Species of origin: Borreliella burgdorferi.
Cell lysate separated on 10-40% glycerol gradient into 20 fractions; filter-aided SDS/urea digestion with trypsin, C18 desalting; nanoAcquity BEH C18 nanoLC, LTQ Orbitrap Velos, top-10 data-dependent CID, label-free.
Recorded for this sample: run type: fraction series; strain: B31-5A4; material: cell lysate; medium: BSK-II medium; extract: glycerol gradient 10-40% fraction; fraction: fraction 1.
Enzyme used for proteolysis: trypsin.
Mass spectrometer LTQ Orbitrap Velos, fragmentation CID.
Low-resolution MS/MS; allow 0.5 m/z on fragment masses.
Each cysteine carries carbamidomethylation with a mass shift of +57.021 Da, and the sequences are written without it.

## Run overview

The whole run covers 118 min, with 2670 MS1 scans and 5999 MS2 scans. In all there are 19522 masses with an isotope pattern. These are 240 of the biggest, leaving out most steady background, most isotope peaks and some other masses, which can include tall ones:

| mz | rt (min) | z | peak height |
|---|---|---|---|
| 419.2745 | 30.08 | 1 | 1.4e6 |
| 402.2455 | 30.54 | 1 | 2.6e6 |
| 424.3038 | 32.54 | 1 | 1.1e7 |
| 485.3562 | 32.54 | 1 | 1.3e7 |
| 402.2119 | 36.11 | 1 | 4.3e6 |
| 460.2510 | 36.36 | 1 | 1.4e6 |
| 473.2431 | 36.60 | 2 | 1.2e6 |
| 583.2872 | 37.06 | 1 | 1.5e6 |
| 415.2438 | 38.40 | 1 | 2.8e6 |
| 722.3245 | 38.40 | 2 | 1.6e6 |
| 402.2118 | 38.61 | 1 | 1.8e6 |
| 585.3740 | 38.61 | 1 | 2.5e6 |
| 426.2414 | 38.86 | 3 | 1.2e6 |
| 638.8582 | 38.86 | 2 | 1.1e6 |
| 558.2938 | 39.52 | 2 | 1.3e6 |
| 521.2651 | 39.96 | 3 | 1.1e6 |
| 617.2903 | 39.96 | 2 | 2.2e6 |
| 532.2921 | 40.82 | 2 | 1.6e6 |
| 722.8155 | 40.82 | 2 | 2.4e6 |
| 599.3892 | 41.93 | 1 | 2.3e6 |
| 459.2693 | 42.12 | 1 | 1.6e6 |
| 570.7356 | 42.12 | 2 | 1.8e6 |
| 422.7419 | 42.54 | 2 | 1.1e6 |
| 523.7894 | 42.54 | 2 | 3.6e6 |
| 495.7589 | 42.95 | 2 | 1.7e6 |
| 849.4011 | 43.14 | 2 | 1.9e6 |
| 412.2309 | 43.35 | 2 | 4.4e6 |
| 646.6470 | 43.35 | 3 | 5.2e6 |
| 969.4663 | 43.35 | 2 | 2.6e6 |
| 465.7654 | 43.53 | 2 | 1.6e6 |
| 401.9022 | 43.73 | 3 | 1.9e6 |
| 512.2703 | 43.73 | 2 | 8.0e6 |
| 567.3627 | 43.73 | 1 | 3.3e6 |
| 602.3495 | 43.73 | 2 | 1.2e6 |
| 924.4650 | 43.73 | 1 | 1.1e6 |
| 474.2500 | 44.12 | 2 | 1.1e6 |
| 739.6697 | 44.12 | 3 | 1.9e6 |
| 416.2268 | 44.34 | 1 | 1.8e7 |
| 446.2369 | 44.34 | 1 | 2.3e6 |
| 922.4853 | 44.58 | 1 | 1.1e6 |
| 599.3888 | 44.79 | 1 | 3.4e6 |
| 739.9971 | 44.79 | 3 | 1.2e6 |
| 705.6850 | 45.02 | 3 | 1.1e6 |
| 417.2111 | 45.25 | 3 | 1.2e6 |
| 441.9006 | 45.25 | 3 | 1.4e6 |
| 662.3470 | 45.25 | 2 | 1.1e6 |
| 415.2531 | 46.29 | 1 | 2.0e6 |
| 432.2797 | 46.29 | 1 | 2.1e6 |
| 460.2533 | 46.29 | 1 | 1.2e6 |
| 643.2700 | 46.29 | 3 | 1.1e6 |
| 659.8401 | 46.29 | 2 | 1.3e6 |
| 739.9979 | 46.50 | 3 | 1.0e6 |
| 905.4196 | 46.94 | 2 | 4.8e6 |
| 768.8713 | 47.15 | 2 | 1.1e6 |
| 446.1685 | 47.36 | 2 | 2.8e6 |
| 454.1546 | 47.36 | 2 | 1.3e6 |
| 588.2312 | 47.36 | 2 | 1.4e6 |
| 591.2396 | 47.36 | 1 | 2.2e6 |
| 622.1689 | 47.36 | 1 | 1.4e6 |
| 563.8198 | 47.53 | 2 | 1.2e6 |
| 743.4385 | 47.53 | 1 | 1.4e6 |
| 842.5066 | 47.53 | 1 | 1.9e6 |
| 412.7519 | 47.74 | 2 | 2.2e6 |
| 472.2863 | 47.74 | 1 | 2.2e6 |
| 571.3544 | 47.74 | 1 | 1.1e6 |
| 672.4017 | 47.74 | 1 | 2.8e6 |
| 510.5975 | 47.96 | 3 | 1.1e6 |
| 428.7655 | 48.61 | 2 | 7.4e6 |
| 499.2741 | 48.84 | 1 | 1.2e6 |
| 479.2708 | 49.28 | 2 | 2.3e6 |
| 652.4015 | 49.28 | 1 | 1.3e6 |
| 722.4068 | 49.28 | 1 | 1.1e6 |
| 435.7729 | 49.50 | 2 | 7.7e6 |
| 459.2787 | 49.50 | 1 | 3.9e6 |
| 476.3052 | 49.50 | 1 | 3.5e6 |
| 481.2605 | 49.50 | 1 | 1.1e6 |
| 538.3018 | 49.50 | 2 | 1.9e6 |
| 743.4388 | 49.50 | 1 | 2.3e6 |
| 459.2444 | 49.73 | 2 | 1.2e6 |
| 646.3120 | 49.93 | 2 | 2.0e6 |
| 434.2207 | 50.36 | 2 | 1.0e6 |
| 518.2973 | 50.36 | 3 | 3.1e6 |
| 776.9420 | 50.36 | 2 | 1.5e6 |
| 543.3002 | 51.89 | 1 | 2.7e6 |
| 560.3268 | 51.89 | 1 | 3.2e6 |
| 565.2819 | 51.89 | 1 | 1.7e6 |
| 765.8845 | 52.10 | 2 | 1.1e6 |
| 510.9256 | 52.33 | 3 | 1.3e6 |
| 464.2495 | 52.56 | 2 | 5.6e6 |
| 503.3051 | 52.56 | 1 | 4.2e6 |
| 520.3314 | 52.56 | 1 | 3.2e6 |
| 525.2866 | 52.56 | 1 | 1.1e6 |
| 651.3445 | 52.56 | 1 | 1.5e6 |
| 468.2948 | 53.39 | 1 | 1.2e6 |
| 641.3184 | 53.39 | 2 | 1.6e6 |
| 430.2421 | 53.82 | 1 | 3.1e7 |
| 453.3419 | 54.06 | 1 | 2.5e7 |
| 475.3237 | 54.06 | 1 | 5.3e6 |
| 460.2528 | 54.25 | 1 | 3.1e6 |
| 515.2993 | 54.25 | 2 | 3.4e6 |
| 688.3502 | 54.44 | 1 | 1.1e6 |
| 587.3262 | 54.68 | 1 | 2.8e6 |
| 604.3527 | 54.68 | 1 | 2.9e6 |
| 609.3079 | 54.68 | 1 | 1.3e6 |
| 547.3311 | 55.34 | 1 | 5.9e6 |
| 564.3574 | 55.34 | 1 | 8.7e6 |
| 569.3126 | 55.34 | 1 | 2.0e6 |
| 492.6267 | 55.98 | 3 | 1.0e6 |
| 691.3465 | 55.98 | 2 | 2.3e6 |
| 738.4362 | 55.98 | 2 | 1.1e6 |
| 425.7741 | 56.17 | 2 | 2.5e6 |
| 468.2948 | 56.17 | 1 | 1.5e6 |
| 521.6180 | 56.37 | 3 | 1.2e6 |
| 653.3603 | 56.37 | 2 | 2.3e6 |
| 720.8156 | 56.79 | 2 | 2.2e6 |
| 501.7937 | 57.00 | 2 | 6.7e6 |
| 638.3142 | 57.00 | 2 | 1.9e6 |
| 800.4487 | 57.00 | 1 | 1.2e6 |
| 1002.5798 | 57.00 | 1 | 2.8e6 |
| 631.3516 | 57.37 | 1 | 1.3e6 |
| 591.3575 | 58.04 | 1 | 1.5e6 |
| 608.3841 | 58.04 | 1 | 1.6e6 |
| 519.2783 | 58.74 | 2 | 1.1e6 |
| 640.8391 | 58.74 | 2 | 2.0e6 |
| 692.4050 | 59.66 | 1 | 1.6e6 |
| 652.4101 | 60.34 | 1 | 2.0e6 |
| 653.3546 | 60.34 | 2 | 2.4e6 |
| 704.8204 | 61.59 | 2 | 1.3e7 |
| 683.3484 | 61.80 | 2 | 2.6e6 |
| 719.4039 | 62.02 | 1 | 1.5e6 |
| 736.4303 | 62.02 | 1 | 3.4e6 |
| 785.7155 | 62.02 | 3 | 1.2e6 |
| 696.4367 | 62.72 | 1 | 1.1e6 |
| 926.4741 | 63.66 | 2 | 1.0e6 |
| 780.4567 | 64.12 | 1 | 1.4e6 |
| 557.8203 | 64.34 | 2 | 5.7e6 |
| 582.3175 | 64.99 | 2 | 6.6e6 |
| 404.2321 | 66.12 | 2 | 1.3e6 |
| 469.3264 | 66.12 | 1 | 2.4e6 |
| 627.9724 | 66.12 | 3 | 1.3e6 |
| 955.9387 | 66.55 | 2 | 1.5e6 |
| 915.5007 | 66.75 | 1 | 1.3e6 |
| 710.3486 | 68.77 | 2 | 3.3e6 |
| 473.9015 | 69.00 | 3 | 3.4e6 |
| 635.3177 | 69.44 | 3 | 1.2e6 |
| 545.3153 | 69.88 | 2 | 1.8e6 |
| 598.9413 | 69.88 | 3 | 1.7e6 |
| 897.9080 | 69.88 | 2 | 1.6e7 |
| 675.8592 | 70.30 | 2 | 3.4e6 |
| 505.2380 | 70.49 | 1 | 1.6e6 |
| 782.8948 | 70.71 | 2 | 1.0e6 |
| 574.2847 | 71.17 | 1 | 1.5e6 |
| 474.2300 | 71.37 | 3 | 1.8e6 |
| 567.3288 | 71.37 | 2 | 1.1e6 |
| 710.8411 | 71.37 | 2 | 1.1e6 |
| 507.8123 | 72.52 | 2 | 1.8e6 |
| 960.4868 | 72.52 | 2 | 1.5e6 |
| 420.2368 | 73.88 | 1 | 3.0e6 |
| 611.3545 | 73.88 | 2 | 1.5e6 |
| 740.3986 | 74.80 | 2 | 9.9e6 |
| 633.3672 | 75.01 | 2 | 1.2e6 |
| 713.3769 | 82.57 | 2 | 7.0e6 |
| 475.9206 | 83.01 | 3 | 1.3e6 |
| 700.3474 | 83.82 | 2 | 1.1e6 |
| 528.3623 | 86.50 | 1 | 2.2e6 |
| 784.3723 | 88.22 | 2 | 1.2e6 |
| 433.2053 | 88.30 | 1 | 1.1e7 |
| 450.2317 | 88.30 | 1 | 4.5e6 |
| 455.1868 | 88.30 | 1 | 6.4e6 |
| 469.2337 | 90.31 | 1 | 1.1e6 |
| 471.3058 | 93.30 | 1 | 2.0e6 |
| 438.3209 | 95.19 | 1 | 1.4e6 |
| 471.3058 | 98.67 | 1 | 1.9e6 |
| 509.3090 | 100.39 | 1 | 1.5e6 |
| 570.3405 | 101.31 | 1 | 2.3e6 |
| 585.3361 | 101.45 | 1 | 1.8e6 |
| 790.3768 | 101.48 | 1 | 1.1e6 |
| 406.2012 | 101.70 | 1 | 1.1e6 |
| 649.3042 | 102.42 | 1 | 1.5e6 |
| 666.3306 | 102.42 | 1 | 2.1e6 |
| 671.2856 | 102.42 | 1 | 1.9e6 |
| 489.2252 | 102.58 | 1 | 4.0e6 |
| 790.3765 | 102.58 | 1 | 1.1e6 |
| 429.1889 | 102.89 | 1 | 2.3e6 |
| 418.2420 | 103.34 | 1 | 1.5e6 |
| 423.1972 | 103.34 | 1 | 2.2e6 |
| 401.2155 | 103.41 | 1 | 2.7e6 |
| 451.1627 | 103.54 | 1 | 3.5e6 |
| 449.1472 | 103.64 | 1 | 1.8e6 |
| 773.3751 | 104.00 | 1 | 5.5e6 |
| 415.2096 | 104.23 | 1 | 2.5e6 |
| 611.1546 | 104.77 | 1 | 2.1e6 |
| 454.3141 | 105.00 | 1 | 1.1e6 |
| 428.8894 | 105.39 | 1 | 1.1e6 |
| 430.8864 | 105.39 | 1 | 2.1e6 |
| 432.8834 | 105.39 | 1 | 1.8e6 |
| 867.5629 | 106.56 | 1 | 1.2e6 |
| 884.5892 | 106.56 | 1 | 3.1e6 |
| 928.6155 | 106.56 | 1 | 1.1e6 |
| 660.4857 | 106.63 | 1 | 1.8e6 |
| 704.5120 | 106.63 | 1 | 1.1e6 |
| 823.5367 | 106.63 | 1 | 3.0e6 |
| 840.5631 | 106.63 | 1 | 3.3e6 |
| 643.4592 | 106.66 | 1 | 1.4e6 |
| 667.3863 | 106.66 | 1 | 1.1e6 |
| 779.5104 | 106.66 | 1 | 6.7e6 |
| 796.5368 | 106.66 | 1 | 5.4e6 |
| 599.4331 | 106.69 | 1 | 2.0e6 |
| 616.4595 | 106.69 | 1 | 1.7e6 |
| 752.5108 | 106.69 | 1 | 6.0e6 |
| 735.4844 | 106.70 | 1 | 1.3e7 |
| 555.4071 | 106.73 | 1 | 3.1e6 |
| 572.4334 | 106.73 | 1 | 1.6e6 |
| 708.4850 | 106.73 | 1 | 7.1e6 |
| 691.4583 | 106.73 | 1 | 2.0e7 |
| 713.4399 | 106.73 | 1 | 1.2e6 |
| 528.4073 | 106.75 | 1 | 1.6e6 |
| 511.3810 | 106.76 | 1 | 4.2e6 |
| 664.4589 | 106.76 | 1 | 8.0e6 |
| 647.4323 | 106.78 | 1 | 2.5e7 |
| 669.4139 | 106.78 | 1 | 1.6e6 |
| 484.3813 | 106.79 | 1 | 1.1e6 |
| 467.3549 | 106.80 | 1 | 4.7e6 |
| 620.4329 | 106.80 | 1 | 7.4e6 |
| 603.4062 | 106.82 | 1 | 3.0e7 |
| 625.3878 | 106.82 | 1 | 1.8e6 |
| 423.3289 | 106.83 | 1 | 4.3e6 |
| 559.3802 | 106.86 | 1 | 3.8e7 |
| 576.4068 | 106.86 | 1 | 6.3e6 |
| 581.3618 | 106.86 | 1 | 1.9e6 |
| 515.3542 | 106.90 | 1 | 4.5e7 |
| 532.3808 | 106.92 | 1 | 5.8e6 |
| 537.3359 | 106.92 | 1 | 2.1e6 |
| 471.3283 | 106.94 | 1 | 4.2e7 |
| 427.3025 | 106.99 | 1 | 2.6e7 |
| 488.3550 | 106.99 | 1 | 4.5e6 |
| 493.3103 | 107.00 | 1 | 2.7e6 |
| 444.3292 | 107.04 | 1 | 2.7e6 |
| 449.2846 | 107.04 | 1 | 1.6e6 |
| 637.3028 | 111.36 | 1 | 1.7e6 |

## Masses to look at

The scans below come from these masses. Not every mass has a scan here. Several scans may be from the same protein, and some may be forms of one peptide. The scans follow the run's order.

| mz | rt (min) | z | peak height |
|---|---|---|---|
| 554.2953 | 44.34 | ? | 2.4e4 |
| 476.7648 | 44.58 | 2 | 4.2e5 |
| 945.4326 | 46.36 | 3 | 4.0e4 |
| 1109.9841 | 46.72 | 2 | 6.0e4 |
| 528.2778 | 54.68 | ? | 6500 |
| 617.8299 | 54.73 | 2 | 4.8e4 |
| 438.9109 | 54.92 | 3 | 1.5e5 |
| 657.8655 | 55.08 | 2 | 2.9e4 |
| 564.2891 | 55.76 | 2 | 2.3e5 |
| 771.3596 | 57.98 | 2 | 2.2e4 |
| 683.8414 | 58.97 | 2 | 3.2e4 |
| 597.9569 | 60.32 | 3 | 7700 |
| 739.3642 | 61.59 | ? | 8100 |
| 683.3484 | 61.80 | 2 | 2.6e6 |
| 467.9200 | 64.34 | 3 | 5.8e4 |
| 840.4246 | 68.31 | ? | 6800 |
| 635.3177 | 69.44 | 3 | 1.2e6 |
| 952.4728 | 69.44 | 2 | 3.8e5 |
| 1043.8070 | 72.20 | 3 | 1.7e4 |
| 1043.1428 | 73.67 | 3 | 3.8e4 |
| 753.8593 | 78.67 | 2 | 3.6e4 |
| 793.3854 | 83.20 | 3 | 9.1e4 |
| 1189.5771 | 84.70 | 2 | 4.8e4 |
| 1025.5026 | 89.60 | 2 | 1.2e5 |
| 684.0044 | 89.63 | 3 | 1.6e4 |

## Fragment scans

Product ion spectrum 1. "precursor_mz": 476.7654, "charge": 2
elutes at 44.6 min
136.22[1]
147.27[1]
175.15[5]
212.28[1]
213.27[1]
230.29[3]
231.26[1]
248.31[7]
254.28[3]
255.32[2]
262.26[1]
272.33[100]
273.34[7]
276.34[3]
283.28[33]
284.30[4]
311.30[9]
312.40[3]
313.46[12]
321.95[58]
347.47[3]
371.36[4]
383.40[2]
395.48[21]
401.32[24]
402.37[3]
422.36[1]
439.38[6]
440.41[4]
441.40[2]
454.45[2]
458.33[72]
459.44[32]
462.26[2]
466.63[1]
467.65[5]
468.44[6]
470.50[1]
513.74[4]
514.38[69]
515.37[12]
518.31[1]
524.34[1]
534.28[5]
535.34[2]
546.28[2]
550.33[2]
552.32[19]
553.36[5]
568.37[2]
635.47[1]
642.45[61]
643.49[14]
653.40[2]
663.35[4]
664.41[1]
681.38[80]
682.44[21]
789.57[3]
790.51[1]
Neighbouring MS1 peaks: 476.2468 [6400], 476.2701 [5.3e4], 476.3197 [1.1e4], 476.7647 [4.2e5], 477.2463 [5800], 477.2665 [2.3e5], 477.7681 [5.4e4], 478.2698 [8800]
Peptide: YFKIEPR
Chance of being right: 0.99
Marked peaks: 175.15 = y1 +R, 272.33 = y2 +P, 401.32 = y3 +E, 514.38 = y4 +I, 642.45 = y5 +K, 321.95 = y5(2+), 789.57 = y6 +F, 395.48 = y6(2+), 311.30 = b2 +YF, 439.38 = b3 +K, 552.32 = b4 +I, 681.38 = b5 +E, 254.28 = y2-18, 534.28 = b4-18, 663.35 = b5-18, 283.28 = a2, 402.37 = y3 iso1, 515.37 = y4 iso1, 553.36 = b4 iso1, 643.49 = y5 iso1, 682.44 = b5 iso1, 790.51 = y6 iso1

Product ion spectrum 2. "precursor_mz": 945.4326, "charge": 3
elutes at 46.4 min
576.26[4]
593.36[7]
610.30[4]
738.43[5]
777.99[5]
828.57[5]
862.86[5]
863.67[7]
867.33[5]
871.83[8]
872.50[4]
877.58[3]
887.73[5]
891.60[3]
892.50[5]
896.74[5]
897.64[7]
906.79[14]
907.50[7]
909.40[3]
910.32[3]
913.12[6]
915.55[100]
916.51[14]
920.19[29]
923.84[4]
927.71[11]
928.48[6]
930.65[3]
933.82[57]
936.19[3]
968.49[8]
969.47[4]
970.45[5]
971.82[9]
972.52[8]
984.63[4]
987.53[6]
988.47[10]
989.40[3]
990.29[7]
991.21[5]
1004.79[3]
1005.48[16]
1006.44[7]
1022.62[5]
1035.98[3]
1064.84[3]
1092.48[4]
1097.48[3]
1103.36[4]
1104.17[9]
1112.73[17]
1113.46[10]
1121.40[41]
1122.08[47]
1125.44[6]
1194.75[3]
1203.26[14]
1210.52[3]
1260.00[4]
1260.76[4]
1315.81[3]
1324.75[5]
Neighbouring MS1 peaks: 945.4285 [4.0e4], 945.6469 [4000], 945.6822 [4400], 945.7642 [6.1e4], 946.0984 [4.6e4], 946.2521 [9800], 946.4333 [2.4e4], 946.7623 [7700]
Peptide: SVENYPTTISSTTENNQTEQSSTSTK
Chance of being right: 0.99
Marked peaks: 610.30 = y6, 738.43 = y7 +Q, 867.33 = y8 +E, 968.49 = y9 +T, 1210.52 = y11 +NQ, 777.99 = y14(2+) +TEN, 828.57 = y15(2+) +T, 871.83 = y16(2+) +S, 915.55 = y17(2+) +S, 971.82 = y18(2+) +I, 1022.62 = y19(2+) +T, 1121.40 = y21(2+) +PT, 1203.26 = y22(2+) +Y, 892.50 = b8, 1005.48 = b9 +I, 1092.48 = b10 +S, 933.82 = b17(2+), 1113.46 = b20(2+) +TEQ, 576.26 = b5-17, 987.53 = b9-18, 988.47 = b9-17, 1104.17 = b20-18(2+), 906.79 = y17-18(2+) or y17-17(2+), 969.47 = y9 iso1, 989.40 = b9-17 iso1, 1006.44 = b9 iso1

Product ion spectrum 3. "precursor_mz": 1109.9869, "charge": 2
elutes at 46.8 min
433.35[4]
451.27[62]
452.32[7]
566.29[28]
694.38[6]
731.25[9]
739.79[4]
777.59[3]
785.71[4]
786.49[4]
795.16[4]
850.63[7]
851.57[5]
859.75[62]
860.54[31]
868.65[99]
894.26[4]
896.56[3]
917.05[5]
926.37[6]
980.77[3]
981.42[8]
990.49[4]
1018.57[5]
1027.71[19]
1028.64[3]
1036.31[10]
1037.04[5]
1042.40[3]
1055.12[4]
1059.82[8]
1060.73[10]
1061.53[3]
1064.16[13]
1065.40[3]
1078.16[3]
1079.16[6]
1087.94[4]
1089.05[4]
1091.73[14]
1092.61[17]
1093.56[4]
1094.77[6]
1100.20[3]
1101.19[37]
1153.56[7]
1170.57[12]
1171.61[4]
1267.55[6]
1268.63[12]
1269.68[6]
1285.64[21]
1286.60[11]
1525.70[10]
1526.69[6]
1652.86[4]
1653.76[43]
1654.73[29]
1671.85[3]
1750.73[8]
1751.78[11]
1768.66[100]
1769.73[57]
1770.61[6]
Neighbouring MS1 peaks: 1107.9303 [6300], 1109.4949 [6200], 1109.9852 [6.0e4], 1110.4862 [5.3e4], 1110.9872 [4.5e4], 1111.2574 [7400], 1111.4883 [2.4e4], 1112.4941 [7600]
Peptide: unidentified

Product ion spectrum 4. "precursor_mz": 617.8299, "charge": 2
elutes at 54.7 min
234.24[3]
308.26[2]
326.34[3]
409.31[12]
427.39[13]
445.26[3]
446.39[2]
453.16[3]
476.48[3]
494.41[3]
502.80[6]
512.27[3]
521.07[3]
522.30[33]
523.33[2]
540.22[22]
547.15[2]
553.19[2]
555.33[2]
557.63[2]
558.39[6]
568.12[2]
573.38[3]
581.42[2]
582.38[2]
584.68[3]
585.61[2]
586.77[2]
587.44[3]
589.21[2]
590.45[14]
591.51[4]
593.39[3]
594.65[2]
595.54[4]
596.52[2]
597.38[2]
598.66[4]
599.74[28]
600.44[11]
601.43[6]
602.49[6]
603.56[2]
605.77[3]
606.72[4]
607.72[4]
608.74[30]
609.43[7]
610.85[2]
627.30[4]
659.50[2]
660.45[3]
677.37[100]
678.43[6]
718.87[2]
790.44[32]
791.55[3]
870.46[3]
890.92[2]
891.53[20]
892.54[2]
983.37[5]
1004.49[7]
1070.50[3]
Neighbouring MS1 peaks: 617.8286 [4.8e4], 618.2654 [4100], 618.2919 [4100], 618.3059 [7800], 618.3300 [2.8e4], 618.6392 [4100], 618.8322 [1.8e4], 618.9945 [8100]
Peptide: ETLTISNELSK
Chance of being right: 0.99
Marked peaks: 234.24 = y2 +SK, 590.45 = y5 +NEL, 677.37 = y6 +S, 790.44 = y7 +I, 891.53 = y8 +T, 502.80 = y9(2+) +L, 445.26 = b4, 558.39 = b5 +I, 573.38 = y5-17, 660.45 = y6-17, 326.34 = b3-18, 427.39 = b4-18, 540.22 = b5-18, 627.30 = b6-18, 870.46 = b8-18, 1070.50 = b10-18, 608.74 = parent-18(2+), 591.51 = y5 iso1, 678.43 = y6 iso1, 791.55 = y7 iso1, 892.54 = y8 iso1

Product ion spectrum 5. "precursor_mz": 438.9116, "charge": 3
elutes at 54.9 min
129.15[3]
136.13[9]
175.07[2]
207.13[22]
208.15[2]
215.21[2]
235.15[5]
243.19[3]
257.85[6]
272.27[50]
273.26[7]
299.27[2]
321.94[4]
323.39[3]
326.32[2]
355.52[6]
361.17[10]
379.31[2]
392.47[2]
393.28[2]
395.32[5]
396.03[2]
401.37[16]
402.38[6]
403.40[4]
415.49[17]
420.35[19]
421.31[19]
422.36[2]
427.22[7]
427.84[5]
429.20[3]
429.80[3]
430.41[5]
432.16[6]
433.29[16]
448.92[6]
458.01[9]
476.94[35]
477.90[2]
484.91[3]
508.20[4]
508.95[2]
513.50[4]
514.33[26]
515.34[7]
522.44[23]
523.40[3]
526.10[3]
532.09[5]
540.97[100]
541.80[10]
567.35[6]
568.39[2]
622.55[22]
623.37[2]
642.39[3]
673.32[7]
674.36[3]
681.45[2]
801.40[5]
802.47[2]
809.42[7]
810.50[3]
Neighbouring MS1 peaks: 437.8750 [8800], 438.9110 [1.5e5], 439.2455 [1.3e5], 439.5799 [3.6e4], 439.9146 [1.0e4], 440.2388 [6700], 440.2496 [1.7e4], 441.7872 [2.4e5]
Against scan 1, the neutral mass is about 362.20 Da heavier. The peaks in common include scan 1's y1, y2, y4, y5, y5(2+) and y6(2+). Moved by the same mass: that scan's b2 to 673.32 (b5 here), b3 to 801.40 (b6 here).
Peptide: AYKYFKIEPR
Chance of being right: 0.99
Marked peaks: 175.07 = y1 +R, 272.27 = y2 +P, 514.33 = y4 +IE, 642.39 = y5 +K, 321.94 = y5(2+), 395.32 = y6(2+) +F, 476.94 = y7(2+) +Y, 540.97 = y8(2+) +K, 361.17 = y8(3+), 622.55 = y9(2+) +Y, 415.49 = y9(3+), 235.15 = b2 +AY, 673.32 = b5 +KYF, 801.40 = b6 +K, 458.01 = b7(2+) +I, 522.44 = b8(2+) +E, 207.13 = a2, 401.37 = y3 or b6(2+), 433.29 = parent-18(3+), 136.13 = imm Y, 515.34 = y4 iso1, 674.36 = b5 iso1, 802.47 = b6 iso1

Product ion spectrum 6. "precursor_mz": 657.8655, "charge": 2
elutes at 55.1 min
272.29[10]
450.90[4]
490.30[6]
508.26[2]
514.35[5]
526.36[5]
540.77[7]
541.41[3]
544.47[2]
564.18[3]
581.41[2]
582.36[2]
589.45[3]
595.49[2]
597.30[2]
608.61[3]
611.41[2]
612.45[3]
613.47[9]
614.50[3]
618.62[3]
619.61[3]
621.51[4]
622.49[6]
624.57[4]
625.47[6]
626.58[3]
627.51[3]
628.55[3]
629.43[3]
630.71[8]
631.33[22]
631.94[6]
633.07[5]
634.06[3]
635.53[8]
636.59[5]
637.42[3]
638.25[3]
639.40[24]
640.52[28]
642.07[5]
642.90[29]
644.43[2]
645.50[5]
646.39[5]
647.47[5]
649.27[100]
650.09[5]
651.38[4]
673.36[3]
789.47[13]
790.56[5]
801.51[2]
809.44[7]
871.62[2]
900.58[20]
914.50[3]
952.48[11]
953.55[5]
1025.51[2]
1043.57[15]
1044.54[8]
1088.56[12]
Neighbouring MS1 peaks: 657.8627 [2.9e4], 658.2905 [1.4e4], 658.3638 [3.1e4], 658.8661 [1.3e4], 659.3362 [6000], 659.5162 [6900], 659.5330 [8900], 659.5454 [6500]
The same neutral mass as scan 5, in a different charge state and at about the same time. The peaks in common include that scan's b5, b6, y2, y4 and y8(2+).
Peptide: AYKYFKIEPR
Chance of being right: 0.99
Marked peaks: 272.29 = y2 +PR, 514.35 = y4 +IE, 789.47 = y6 +FK, 952.48 = y7 +Y, 540.77 = y8(2+) +K, 526.36 = b4, 673.36 = b5 +F, 801.51 = b6 +K, 914.50 = b7 +I, 1043.57 = b8 +E, 625.47 = y5-17, 613.47 = y9-18(2+), 508.26 = b4-18, 1025.51 = b8-18, 649.27 = parent-18(2+), 626.58 = y5-17 iso1, 790.56 = y6 iso1, 953.55 = y7 iso1, 1044.54 = b8 iso1

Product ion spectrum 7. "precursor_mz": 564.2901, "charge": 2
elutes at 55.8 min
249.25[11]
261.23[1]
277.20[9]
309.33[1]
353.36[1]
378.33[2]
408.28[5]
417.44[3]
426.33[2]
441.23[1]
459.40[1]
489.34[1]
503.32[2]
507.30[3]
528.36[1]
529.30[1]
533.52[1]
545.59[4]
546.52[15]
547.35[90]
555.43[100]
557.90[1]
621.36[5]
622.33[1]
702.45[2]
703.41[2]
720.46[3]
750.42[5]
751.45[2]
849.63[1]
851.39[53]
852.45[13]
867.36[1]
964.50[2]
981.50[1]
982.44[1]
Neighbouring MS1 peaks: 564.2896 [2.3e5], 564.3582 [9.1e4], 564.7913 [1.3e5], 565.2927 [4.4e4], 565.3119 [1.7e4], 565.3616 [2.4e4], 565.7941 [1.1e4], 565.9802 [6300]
Peptide: YLTENVFNK
Chance of being right: 0.99
Marked peaks: 261.23 = y2 +NK, 408.28 = y3 +F, 750.42 = y6 +ENV, 851.39 = y7 +T, 426.33 = y7(2+), 277.20 = b2 +YL, 378.33 = b3 +T, 720.46 = b6 +ENV, 981.50 = b8 +FN, 417.44 = y7-18(2+), 703.41 = b6-17, 249.25 = a2, 555.43 = parent-18(2+), 751.45 = y6 iso1, 852.45 = y7 iso1, 982.44 = b8 iso1

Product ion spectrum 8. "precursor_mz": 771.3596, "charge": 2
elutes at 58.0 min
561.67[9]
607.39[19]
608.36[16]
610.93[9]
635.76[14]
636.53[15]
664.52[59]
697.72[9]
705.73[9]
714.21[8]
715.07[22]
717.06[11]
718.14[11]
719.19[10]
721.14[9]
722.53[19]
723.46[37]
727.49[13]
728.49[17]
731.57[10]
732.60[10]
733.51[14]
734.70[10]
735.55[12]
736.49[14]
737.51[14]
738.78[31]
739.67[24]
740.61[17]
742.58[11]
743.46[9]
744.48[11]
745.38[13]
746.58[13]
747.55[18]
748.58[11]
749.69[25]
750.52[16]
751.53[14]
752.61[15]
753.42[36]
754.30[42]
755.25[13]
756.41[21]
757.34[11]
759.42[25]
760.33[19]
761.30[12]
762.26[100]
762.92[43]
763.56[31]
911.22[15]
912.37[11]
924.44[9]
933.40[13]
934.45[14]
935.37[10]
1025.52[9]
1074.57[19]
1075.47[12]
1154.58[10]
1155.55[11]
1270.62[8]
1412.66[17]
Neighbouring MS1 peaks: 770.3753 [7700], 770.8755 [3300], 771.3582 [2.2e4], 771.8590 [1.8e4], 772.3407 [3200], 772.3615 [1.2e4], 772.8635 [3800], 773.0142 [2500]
Peptide: ITGPVYDDFTDGNK
Chance of being right: 0.90
Marked peaks: 911.22 = y8, 1074.57 = y9 +Y, 1270.62 = y11 +PV, 635.76 = y11(2+), 664.52 = y12(2+) +G, 715.07 = y13(2+) +T, 762.26 = parent-18(2+), 912.37 = y8 iso1, 1075.47 = y9 iso1

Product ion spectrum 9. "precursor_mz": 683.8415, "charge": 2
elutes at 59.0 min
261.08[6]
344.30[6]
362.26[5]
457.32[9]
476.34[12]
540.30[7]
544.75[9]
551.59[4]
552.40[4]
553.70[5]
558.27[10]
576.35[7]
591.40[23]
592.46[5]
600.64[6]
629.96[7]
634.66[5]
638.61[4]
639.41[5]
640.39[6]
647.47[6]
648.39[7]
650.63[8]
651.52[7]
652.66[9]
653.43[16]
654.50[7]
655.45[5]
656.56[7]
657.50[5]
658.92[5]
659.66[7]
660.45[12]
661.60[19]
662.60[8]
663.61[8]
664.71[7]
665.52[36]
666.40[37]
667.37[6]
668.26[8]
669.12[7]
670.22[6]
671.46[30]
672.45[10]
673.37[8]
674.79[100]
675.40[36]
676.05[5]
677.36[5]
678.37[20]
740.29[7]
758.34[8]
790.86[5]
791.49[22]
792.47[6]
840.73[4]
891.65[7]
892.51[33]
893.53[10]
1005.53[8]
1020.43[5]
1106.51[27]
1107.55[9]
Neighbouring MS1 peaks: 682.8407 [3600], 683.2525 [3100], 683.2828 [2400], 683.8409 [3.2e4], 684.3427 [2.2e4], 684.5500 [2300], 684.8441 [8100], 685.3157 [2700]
Peptide: METLTISN[Deamidated]ELSK
Chance of being right: 0.99
Marked peaks: 476.34 = y4, 591.40 = y5 +N[Deamidated], 678.37 = y6 +S, 791.49 = y7 +I, 892.51 = y8 +T, 1005.53 = y9 +L, 1106.51 = y10 +T, 261.08 = b2 +ME, 362.26 = b3 +T, 576.35 = b5 +LT, 1020.43 = b9, 660.45 = y6-18, 344.30 = b3-18, 457.32 = b4-18, 558.27 = b5-18, 671.46 = b6-18, 758.34 = b7-18, 674.79 = parent-18(2+), 592.46 = y5 iso1, 672.45 = b6-18 iso1, 792.47 = y7 iso1, 893.53 = y8 iso1, 1107.55 = y10 iso1

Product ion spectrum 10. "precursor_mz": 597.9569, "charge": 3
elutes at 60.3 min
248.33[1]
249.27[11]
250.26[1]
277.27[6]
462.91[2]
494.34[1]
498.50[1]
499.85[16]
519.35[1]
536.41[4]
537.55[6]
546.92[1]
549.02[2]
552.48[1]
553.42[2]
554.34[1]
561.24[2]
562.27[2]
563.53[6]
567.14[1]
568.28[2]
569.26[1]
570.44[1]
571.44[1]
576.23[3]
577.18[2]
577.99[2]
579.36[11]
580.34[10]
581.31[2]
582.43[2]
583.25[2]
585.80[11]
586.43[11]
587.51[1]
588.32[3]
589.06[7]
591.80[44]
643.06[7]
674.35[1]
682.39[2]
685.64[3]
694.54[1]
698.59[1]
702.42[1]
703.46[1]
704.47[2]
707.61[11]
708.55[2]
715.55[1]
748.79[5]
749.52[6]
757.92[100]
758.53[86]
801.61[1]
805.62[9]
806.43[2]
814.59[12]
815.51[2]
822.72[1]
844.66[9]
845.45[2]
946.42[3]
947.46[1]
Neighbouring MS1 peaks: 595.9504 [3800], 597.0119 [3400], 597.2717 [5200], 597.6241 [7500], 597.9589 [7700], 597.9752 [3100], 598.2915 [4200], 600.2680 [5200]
Peptide: YLTENVFNKYDQEK with an M+1 precursor
Chance of being right: 0.98
Marked peaks: 682.39 = y5, 536.41 = y8(2+) +FNK, 585.80 = y9(2+) +V, 643.06 = y10(2+) +N, 707.61 = y11(2+) +E, 757.92 = y12(2+) +T, 814.59 = y13(2+) +L, 277.27 = b2 +YL, 758.53 = b12(2+), 805.62 = y13-18(2+), 249.27 = a2, 591.80 = parent-18(3+)

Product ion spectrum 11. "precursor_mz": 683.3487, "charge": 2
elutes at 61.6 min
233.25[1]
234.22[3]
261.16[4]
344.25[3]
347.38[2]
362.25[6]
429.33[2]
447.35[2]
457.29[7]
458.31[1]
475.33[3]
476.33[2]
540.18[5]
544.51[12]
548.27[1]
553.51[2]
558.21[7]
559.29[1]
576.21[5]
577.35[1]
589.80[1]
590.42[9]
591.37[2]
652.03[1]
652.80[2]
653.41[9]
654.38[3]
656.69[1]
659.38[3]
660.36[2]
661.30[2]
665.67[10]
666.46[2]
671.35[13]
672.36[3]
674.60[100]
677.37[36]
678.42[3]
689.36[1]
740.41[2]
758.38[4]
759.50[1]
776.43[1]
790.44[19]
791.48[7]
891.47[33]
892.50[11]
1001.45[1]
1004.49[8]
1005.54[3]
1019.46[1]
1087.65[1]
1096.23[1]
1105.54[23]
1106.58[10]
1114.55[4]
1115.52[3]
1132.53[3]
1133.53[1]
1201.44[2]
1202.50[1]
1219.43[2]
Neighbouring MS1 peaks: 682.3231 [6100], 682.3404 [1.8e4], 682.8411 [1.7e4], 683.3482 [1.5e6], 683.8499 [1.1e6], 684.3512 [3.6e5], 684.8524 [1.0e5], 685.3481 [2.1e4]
Against scan 9, this peptide measures about 0.99 Da lighter. The peaks in common include scan 9's b2, b3 and b5.
Peptide: METLTISNELSK
Chance of being right: 0.99
Marked peaks: 234.22 = y2 +SK, 590.42 = y5 +NEL, 677.37 = y6 +S, 790.44 = y7 +I, 891.47 = y8 +T, 1004.49 = y9 +L, 1105.54 = y10 +T, 553.51 = y10(2+), 261.16 = b2 +ME, 362.25 = b3 +T, 475.33 = b4 +L, 576.21 = b5 +T, 1132.53 = b10, 659.38 = y6-18, 544.51 = y10-18(2+), 344.25 = b3-18, 457.29 = b4-18, 558.21 = b5-18, 671.35 = b6-18, 758.38 = b7-18, 1114.55 = b10-18, 661.30 = a6, 674.60 = parent-18(2+), 559.29 = b5-18 iso1, 577.35 = b5 iso1, 591.37 = y5 iso1, 672.36 = b6-18 iso1, 678.42 = y6 iso1, 759.50 = b7-18 iso1, 791.48 = y7 iso1, 892.50 = y8 iso1, 1005.54 = y9 iso1, 1106.58 = y10 iso1, 1133.53 = b10 iso1

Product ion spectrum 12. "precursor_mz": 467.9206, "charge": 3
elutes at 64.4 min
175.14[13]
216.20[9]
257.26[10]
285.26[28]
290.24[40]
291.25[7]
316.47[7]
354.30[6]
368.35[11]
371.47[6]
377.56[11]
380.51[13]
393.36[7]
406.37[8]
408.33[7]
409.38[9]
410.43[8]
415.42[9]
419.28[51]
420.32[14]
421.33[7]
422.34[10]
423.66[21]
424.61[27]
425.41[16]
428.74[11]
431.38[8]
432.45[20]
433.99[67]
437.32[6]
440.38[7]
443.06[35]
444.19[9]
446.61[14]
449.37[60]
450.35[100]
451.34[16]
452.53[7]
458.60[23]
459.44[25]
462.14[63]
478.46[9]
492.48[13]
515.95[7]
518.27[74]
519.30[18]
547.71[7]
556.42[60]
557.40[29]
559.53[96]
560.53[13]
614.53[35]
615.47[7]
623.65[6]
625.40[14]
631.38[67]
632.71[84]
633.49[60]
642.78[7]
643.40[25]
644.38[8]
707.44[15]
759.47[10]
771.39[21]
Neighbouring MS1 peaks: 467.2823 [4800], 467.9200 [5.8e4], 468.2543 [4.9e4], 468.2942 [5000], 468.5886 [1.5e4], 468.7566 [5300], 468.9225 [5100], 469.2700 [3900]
Peptide: HFSAISKLVEDR
Chance of being right: 0.99
Marked peaks: 175.14 = y1 +R, 290.24 = y2 +D, 419.28 = y3 +E, 518.27 = y4 +V, 631.38 = y5 +L, 316.47 = y5(2+), 759.47 = y6 +K, 380.51 = y6(2+), 423.66 = y7(2+) +S, 515.95 = y9(2+) +AI, 559.53 = y10(2+) +S, 632.71 = y11(2+) +F, 285.26 = b2 +HF, 556.42 = b5 +SAI, 643.40 = b6 +S, 771.39 = b7 +K, 443.06 = b8(2+) +L, 492.48 = b9(2+) +V, 614.53 = b11(2+) +ED, 354.30 = b3-18, 625.40 = b6-18, 433.99 = b8-18(2+), 257.26 = a2, 462.14 = parent-18(3+), 420.32 = y3 iso1, 519.30 = y4 iso1, 557.40 = b5 iso1, 644.38 = b6 iso1

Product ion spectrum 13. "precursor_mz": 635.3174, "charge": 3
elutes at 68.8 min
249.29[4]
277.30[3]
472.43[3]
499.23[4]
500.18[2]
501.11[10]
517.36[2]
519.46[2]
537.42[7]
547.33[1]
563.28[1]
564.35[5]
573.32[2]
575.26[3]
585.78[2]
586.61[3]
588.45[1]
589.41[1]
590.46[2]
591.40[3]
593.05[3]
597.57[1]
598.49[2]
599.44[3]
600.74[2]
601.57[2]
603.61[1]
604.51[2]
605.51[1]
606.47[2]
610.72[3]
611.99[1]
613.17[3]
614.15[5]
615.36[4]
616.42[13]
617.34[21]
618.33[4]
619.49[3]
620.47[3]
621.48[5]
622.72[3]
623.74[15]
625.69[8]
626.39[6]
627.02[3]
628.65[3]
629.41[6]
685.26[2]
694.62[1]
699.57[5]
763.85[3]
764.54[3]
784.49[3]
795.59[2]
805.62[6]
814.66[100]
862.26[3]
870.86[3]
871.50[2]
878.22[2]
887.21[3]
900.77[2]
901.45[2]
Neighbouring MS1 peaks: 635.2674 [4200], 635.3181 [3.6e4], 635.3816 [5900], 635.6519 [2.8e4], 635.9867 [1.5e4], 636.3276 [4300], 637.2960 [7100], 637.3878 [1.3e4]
Peptide: YLTENVFNKYDQEKL
Chance of being right: 0.99
Marked peaks: 699.57 = y11(2+), 763.85 = y12(2+) +E, 814.66 = y13(2+) +T

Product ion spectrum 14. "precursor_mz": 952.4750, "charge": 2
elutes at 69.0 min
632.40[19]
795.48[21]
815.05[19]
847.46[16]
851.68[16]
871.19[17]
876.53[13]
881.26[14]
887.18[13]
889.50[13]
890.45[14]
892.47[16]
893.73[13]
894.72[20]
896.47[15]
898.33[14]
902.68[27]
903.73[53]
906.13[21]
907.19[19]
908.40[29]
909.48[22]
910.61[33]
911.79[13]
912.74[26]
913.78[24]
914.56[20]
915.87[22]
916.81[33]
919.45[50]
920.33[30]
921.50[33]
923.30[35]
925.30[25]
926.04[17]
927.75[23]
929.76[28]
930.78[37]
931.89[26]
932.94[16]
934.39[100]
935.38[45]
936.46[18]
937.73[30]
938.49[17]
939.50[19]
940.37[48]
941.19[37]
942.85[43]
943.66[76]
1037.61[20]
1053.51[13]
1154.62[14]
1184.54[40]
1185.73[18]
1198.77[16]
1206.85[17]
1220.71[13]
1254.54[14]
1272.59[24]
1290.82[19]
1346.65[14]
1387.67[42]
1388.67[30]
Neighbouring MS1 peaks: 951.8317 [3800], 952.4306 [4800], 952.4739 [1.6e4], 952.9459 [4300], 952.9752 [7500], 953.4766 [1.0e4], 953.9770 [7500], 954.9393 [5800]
Peptide: YLTENVFNKYDQEKL
Chance of being right: 0.99
Marked peaks: 632.40 = y5, 795.48 = y6 +Y, 923.30 = y7 +K, 1037.61 = y8 +N, 1184.54 = y9 +F, 871.19 = y14(2+), 1272.59 = b10, 1387.67 = b11 +D, 1254.54 = b10-18, 943.66 = parent-18(2+), 1185.73 = y9 iso1, 1388.67 = b11 iso1

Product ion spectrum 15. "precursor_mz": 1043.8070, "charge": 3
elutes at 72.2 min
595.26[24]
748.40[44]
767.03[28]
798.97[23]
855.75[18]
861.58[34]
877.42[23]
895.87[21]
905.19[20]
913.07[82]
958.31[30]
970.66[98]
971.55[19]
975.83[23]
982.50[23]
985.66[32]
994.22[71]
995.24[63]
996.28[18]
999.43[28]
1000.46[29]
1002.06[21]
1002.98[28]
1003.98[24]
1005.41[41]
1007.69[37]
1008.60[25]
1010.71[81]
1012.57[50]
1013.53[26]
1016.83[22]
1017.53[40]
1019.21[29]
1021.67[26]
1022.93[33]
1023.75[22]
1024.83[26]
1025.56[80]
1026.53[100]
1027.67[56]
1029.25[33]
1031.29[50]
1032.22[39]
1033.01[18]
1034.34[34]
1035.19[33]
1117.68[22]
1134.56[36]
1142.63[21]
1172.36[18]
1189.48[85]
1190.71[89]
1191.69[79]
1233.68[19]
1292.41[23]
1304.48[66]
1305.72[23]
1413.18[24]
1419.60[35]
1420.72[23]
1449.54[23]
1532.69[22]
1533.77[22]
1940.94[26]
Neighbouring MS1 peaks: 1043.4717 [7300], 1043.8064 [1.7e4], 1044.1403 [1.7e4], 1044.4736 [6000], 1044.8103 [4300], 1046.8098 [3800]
Peptide: ILDKYDLN[Deamidated]GAESEFLDDPSQESDELER with an M+1 precursor
Chance of being right: 0.90
Marked peaks: 877.42 = y7, 1005.41 = y8 +Q, 1189.48 = y10 +PS, 595.26 = y10(2+), 1304.48 = y11 +D, 1419.60 = y12 +D, 1532.69 = y13 +L, 767.03 = y13(2+), 905.19 = y15(2+) +EF, 1134.56 = y20(2+), 861.58 = b7, 1233.68 = b11, 1449.54 = b13 +SE, 798.97 = b14(2+) +F, 855.75 = b15(2+) +L, 913.07 = b16(2+) +D, 970.66 = b17(2+) +D, 1019.21 = b18(2+) +P, 1292.41 = b23(2+), 1413.18 = b25(2+) +EL, 895.87 = y15-18(2+), 1117.68 = b20-18(2+), 748.40 = y6 or b6, 1420.72 = y12 iso1, 1533.77 = y13 iso1

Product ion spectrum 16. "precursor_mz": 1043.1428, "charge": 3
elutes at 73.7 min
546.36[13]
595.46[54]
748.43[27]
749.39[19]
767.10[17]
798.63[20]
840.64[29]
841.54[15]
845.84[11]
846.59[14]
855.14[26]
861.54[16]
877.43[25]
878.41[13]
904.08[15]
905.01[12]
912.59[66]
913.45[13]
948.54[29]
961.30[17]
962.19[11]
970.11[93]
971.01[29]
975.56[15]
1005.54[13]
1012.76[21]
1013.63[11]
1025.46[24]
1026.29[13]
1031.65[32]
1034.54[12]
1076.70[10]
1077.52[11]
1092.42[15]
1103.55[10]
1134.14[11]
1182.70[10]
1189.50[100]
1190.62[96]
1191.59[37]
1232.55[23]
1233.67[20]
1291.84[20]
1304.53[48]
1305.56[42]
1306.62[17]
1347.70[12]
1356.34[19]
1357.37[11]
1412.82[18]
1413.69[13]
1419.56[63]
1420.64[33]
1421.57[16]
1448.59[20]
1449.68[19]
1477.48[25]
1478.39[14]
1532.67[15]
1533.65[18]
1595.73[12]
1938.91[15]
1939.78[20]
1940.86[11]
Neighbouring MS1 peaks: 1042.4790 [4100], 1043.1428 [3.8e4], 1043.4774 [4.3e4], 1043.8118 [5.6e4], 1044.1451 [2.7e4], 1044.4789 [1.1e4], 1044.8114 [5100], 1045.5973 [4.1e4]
Peptide: ILDKYDLNGAESEFLDDPSQESDELER
Chance of being right: 0.99
Marked peaks: 546.36 = y4, 877.43 = y7 +ESD, 1005.54 = y8 +Q, 1092.42 = y9 +S, 1189.50 = y10 +P, 595.46 = y10(2+), 1304.53 = y11 +D, 1419.56 = y12 +D, 1532.67 = y13 +L, 767.10 = y13(2+), 840.64 = y14(2+) +F, 948.54 = y16(2+) +SE, 1012.76 = y17(2+) +E, 1134.14 = y20(2+) +NGA, 861.54 = b7, 975.56 = b8 +N, 1103.55 = b10 +GA, 1232.55 = b11 +E, 1448.59 = b13 +SE, 1595.73 = b14 +F, 798.63 = b14(2+), 855.14 = b15(2+) +L, 912.59 = b16(2+) +D, 1938.91 = b17 +D, 970.11 = b17(2+), 1291.84 = b23(2+), 1356.34 = b24(2+) +E, 1412.82 = b25(2+) +L, 1477.48 = b26(2+) +E, 748.43 = b6 or y6, 878.41 = y7 iso1, 1233.67 = b11 iso1, 1305.56 = y11 iso1, 1420.64 = y12 iso1, 1449.68 = b13 iso1, 1939.78 = b17 iso1

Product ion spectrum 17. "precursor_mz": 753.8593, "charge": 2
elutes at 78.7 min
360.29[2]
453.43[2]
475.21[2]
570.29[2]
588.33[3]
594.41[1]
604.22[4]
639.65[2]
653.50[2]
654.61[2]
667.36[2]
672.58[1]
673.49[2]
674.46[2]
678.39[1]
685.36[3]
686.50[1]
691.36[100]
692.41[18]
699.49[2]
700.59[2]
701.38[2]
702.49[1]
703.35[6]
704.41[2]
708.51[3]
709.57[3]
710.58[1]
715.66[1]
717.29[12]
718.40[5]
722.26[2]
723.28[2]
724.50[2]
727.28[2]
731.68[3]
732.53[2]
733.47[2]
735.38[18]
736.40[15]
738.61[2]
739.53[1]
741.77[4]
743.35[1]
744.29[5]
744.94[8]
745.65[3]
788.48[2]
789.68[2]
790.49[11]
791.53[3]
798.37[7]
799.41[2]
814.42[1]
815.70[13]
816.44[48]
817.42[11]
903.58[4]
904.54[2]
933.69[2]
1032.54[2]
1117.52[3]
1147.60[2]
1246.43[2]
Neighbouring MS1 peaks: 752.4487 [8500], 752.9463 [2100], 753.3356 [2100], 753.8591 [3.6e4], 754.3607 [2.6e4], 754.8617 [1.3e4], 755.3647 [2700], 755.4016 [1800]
Peptide: LDMDELVPGFENK
Chance of being right: 0.99
Marked peaks: 691.36 = y6, 790.49 = y7 +V, 903.58 = y8 +L, 1032.54 = y9 +E, 360.29 = b3 +LDM, 604.22 = b5 +DE, 717.29 = b6 +L, 816.44 = b7 +V, 1117.52 = b10 +PGF, 673.49 = y6-18, 798.37 = b7-18, 788.48 = a7, 744.94 = parent-18(2+), 692.41 = y6 iso1, 718.40 = b6 iso1, 791.53 = y7 iso1, 799.41 = b7-18 iso1, 817.42 = b7 iso1, 904.54 = y8 iso1

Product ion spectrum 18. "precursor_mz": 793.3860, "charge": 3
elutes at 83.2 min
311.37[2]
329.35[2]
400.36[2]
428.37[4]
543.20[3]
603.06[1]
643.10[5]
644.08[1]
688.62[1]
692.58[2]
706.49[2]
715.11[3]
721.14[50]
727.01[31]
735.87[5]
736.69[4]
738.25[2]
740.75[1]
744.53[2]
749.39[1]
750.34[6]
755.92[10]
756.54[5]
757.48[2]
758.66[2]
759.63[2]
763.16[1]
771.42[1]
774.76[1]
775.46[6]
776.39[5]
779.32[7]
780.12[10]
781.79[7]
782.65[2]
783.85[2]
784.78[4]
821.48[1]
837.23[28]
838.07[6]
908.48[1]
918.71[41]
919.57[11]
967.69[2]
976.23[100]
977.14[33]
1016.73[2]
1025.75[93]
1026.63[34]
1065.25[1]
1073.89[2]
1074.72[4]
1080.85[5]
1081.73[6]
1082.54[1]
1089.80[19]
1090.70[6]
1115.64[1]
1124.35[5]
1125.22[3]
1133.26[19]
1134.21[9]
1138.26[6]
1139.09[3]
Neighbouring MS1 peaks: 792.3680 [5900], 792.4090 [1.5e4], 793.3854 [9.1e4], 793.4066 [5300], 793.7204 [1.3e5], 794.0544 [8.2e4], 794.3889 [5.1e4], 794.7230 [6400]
Peptide: ISQVDYDSSVSELSVFFKDGR
Chance of being right: 0.99
Marked peaks: 643.10 = y11(2+), 692.58 = y12(2+) +V, 735.87 = y13(2+) +S, 779.32 = y14(2+) +S, 837.23 = y15(2+) +D, 918.71 = y16(2+) +Y, 976.23 = y17(2+) +D, 1025.75 = y18(2+) +V, 1089.80 = y19(2+) +Q, 1133.26 = y20(2+) +S, 428.37 = b4, 543.20 = b5 +D, 727.01 = y19(3+) or y13-18(2+), 755.92 = b14(2+) or y20(3+)

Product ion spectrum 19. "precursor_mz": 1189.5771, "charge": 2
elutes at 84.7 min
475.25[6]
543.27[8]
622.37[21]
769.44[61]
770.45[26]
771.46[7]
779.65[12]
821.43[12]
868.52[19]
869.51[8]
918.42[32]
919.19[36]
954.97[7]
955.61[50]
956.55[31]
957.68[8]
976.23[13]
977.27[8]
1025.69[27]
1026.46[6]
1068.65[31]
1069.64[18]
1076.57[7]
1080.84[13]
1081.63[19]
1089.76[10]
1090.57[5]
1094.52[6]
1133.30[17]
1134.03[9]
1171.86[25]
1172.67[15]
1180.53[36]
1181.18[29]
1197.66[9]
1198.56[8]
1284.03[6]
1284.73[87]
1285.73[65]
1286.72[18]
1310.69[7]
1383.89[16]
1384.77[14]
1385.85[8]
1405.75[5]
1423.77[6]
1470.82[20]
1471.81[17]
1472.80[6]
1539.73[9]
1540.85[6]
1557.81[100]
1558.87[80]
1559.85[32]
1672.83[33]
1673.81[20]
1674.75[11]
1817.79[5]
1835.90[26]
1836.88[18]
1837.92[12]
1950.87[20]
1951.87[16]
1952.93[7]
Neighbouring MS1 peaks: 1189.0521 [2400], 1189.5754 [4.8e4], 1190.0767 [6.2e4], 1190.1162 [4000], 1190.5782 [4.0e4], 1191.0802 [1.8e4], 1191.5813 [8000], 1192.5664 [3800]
Same neutral mass as scan 18, in a different charge state. Recurring here: scan 18's b5, y14(2+), y16(2+), y17(2+), y18(2+), y19(2+) and y20(2+).
Peptide: ISQVDYDSSVSELSVFFKDGR
Chance of being right: 0.99
Marked peaks: 475.25 = y4, 622.37 = y5 +F, 769.44 = y6 +F, 868.52 = y7 +V, 955.61 = y8 +S, 1068.65 = y9 +L, 1197.66 = y10 +E, 1284.73 = y11 +S, 1383.89 = y12 +V, 1470.82 = y13 +S, 1557.81 = y14 +S, 779.65 = y14(2+), 1672.83 = y15 +D, 1835.90 = y16 +Y, 918.42 = y16(2+), 1950.87 = y17 +D, 976.23 = y17(2+), 1025.69 = y18(2+) +V, 1089.76 = y19(2+) +Q, 1133.30 = y20(2+) +S, 543.27 = b5, 821.43 = b7 +YD, 1094.52 = b10 +SSV, 1310.69 = b12 +SE, 1423.77 = b13 +L, 1539.73 = y14-18, 1817.79 = y16-18, 1076.57 = b10-18, 1405.75 = b13-18, 1180.53 = parent-18(2+), 770.45 = y6 iso1, 869.51 = y7 iso1, 956.55 = y8 iso1, 1069.64 = y9 iso1, 1198.56 = y10 iso1, 1285.73 = y11 iso1, 1384.77 = y12 iso1, 1471.81 = y13 iso1, 1558.87 = y14 iso1, 1673.81 = y15 iso1, 1836.88 = y16 iso1, 1951.87 = y17 iso1

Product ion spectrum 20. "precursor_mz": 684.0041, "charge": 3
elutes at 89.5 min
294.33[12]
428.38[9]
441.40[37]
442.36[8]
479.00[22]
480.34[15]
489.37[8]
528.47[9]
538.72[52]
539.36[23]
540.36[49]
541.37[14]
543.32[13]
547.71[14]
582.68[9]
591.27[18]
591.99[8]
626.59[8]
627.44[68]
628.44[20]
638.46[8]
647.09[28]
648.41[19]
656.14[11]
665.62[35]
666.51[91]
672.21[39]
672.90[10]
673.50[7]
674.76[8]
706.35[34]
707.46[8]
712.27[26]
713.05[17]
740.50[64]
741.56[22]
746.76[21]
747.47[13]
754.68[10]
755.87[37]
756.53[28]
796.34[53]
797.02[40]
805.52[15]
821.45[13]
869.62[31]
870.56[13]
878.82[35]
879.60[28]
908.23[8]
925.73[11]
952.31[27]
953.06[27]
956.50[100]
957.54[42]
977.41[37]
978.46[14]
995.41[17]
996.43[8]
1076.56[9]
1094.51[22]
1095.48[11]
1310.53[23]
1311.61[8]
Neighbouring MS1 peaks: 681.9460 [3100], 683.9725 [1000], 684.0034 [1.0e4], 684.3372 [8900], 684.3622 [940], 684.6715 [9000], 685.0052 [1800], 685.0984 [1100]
Relative to scan 18, the neutral mass is about 328.15 Da lighter. Shared peaks include scan 18's b4 and b5. Shifted by that mass, divided by the ion's charge: scan 18's y11(2+) to 479.00 (y8(2+) here), y12(2+) to 528.47 (y9(2+) here), y15(2+) to 672.90 (y12(2+) here), y16(2+) to 754.68 (y13(2+) here), y19(2+) to 925.73 (y16(2+) here).
Peptide: ISQVDYDSSVSELSVFFK
Chance of being right: 0.99
Marked peaks: 294.33 = y2 +FK, 441.40 = y3 +F, 540.36 = y4 +V, 627.44 = y5 +S, 740.50 = y6 +L, 869.62 = y7 +E, 956.50 = y8 +S, 479.00 = y8(2+), 528.47 = y9(2+) +V, 672.90 = y12(2+) +DSS, 754.68 = y13(2+) +Y, 925.73 = y16(2+) +QVD, 428.38 = b4, 543.32 = b5 +D, 706.35 = b6 +Y, 821.45 = b7 +D, 995.41 = b9 +SS, 1094.51 = b10 +V, 547.71 = b10(2+), 591.27 = b11(2+) +S, 1310.53 = b12 +E, 656.14 = b12(2+), 712.27 = b13(2+) +L, 755.87 = b14(2+) +S, 805.52 = b15(2+) +V, 878.82 = b16(2+) +F, 489.37 = b9-18(2+), 1076.56 = b10-18, 538.72 = b10-18(2+), 796.34 = b15-18(2+), 442.36 = y3 iso1, 541.37 = y4 iso1, 628.44 = y5 iso1, 707.46 = b6 iso1, 741.56 = y6 iso1, 870.56 = y7 iso1, 957.54 = y8 iso1, 996.43 = b9 iso1, 1095.48 = b10 iso1, 1311.61 = b12 iso1

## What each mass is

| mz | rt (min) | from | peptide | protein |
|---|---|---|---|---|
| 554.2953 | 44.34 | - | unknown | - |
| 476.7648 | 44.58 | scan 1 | YFKIEPR | KTSC domain-containing protein (A0A0H3C1V9) |
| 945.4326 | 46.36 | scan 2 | SVENYPTTISSTTENNQTEQSSTSTK | p66 protein (Q44881) |
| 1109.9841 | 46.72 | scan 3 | unknown | - |
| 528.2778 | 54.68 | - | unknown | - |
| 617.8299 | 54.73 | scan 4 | ETLTISNELSK | KTSC domain-containing protein (A0A0H3C1V9) |
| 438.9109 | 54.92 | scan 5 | AYKYFKIEPR | KTSC domain-containing protein (A0A0H3C1V9) |
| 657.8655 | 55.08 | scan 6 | AYKYFKIEPR | KTSC domain-containing protein (A0A0H3C1V9) |
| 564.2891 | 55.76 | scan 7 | YLTENVFNK | KTSC domain-containing protein (A0A0H3C1V9) |
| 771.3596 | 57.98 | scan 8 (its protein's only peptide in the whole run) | ITGPVYDDFTDGNK | erpB2 (rests on one peptide) |
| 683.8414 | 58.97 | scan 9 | METLTISN[Deamidated]ELSK | KTSC domain-containing protein (A0A0H3C1V9) |
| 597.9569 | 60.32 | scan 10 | YLTENVFNKYDQEK with an M+1 precursor | KTSC domain-containing protein (A0A0H3C1V9) |
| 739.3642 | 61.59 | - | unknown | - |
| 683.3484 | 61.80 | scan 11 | METLTISNELSK | KTSC domain-containing protein (A0A0H3C1V9) |
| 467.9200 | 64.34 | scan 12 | HFSAISKLVEDR | KTSC domain-containing protein (A0A0H3C1V9) |
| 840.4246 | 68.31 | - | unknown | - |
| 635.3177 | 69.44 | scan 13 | YLTENVFNKYDQEKL | KTSC domain-containing protein (A0A0H3C1V9) |
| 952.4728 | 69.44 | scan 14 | YLTENVFNKYDQEKL | KTSC domain-containing protein (A0A0H3C1V9) |
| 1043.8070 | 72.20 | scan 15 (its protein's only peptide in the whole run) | ILDKYDLN[Deamidated]GAESEFLDDPSQESDELER with an M+1 precursor | BB_A52 (rests on one peptide) |
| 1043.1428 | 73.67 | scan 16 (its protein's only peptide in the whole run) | ILDKYDLNGAESEFLDDPSQESDELER | BB_A52 (rests on one peptide) |
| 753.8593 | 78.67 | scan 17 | LDMDELVPGFENK | p66 protein (Q44881) |
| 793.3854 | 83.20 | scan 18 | ISQVDYDSSVSELSVFFKDGR | KTSC domain-containing protein (A0A0H3C1V9) |
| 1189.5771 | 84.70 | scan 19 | ISQVDYDSSVSELSVFFKDGR | KTSC domain-containing protein (A0A0H3C1V9) |
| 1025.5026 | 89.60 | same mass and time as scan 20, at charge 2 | ISQVDYDSSVSELSVFFK | KTSC domain-containing protein (A0A0H3C1V9) |
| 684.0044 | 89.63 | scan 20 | ISQVDYDSSVSELSVFFK | KTSC domain-containing protein (A0A0H3C1V9) |

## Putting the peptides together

- Scans 1, 4, 5, 6, 7, 9, 10, 11, 12, 13, 14, 18, 19 and 20: 10 peptides of KTSC domain-containing protein (BbuZS7_0551, A0A0H3C1V9). These scans cover residues 1-55 and 61-75 of its 75 residues.
- Scans 2 and 17: 2 peptides of p66 protein (Q44881). These scans cover residues 50-62 and 483-508 of its 618 residues.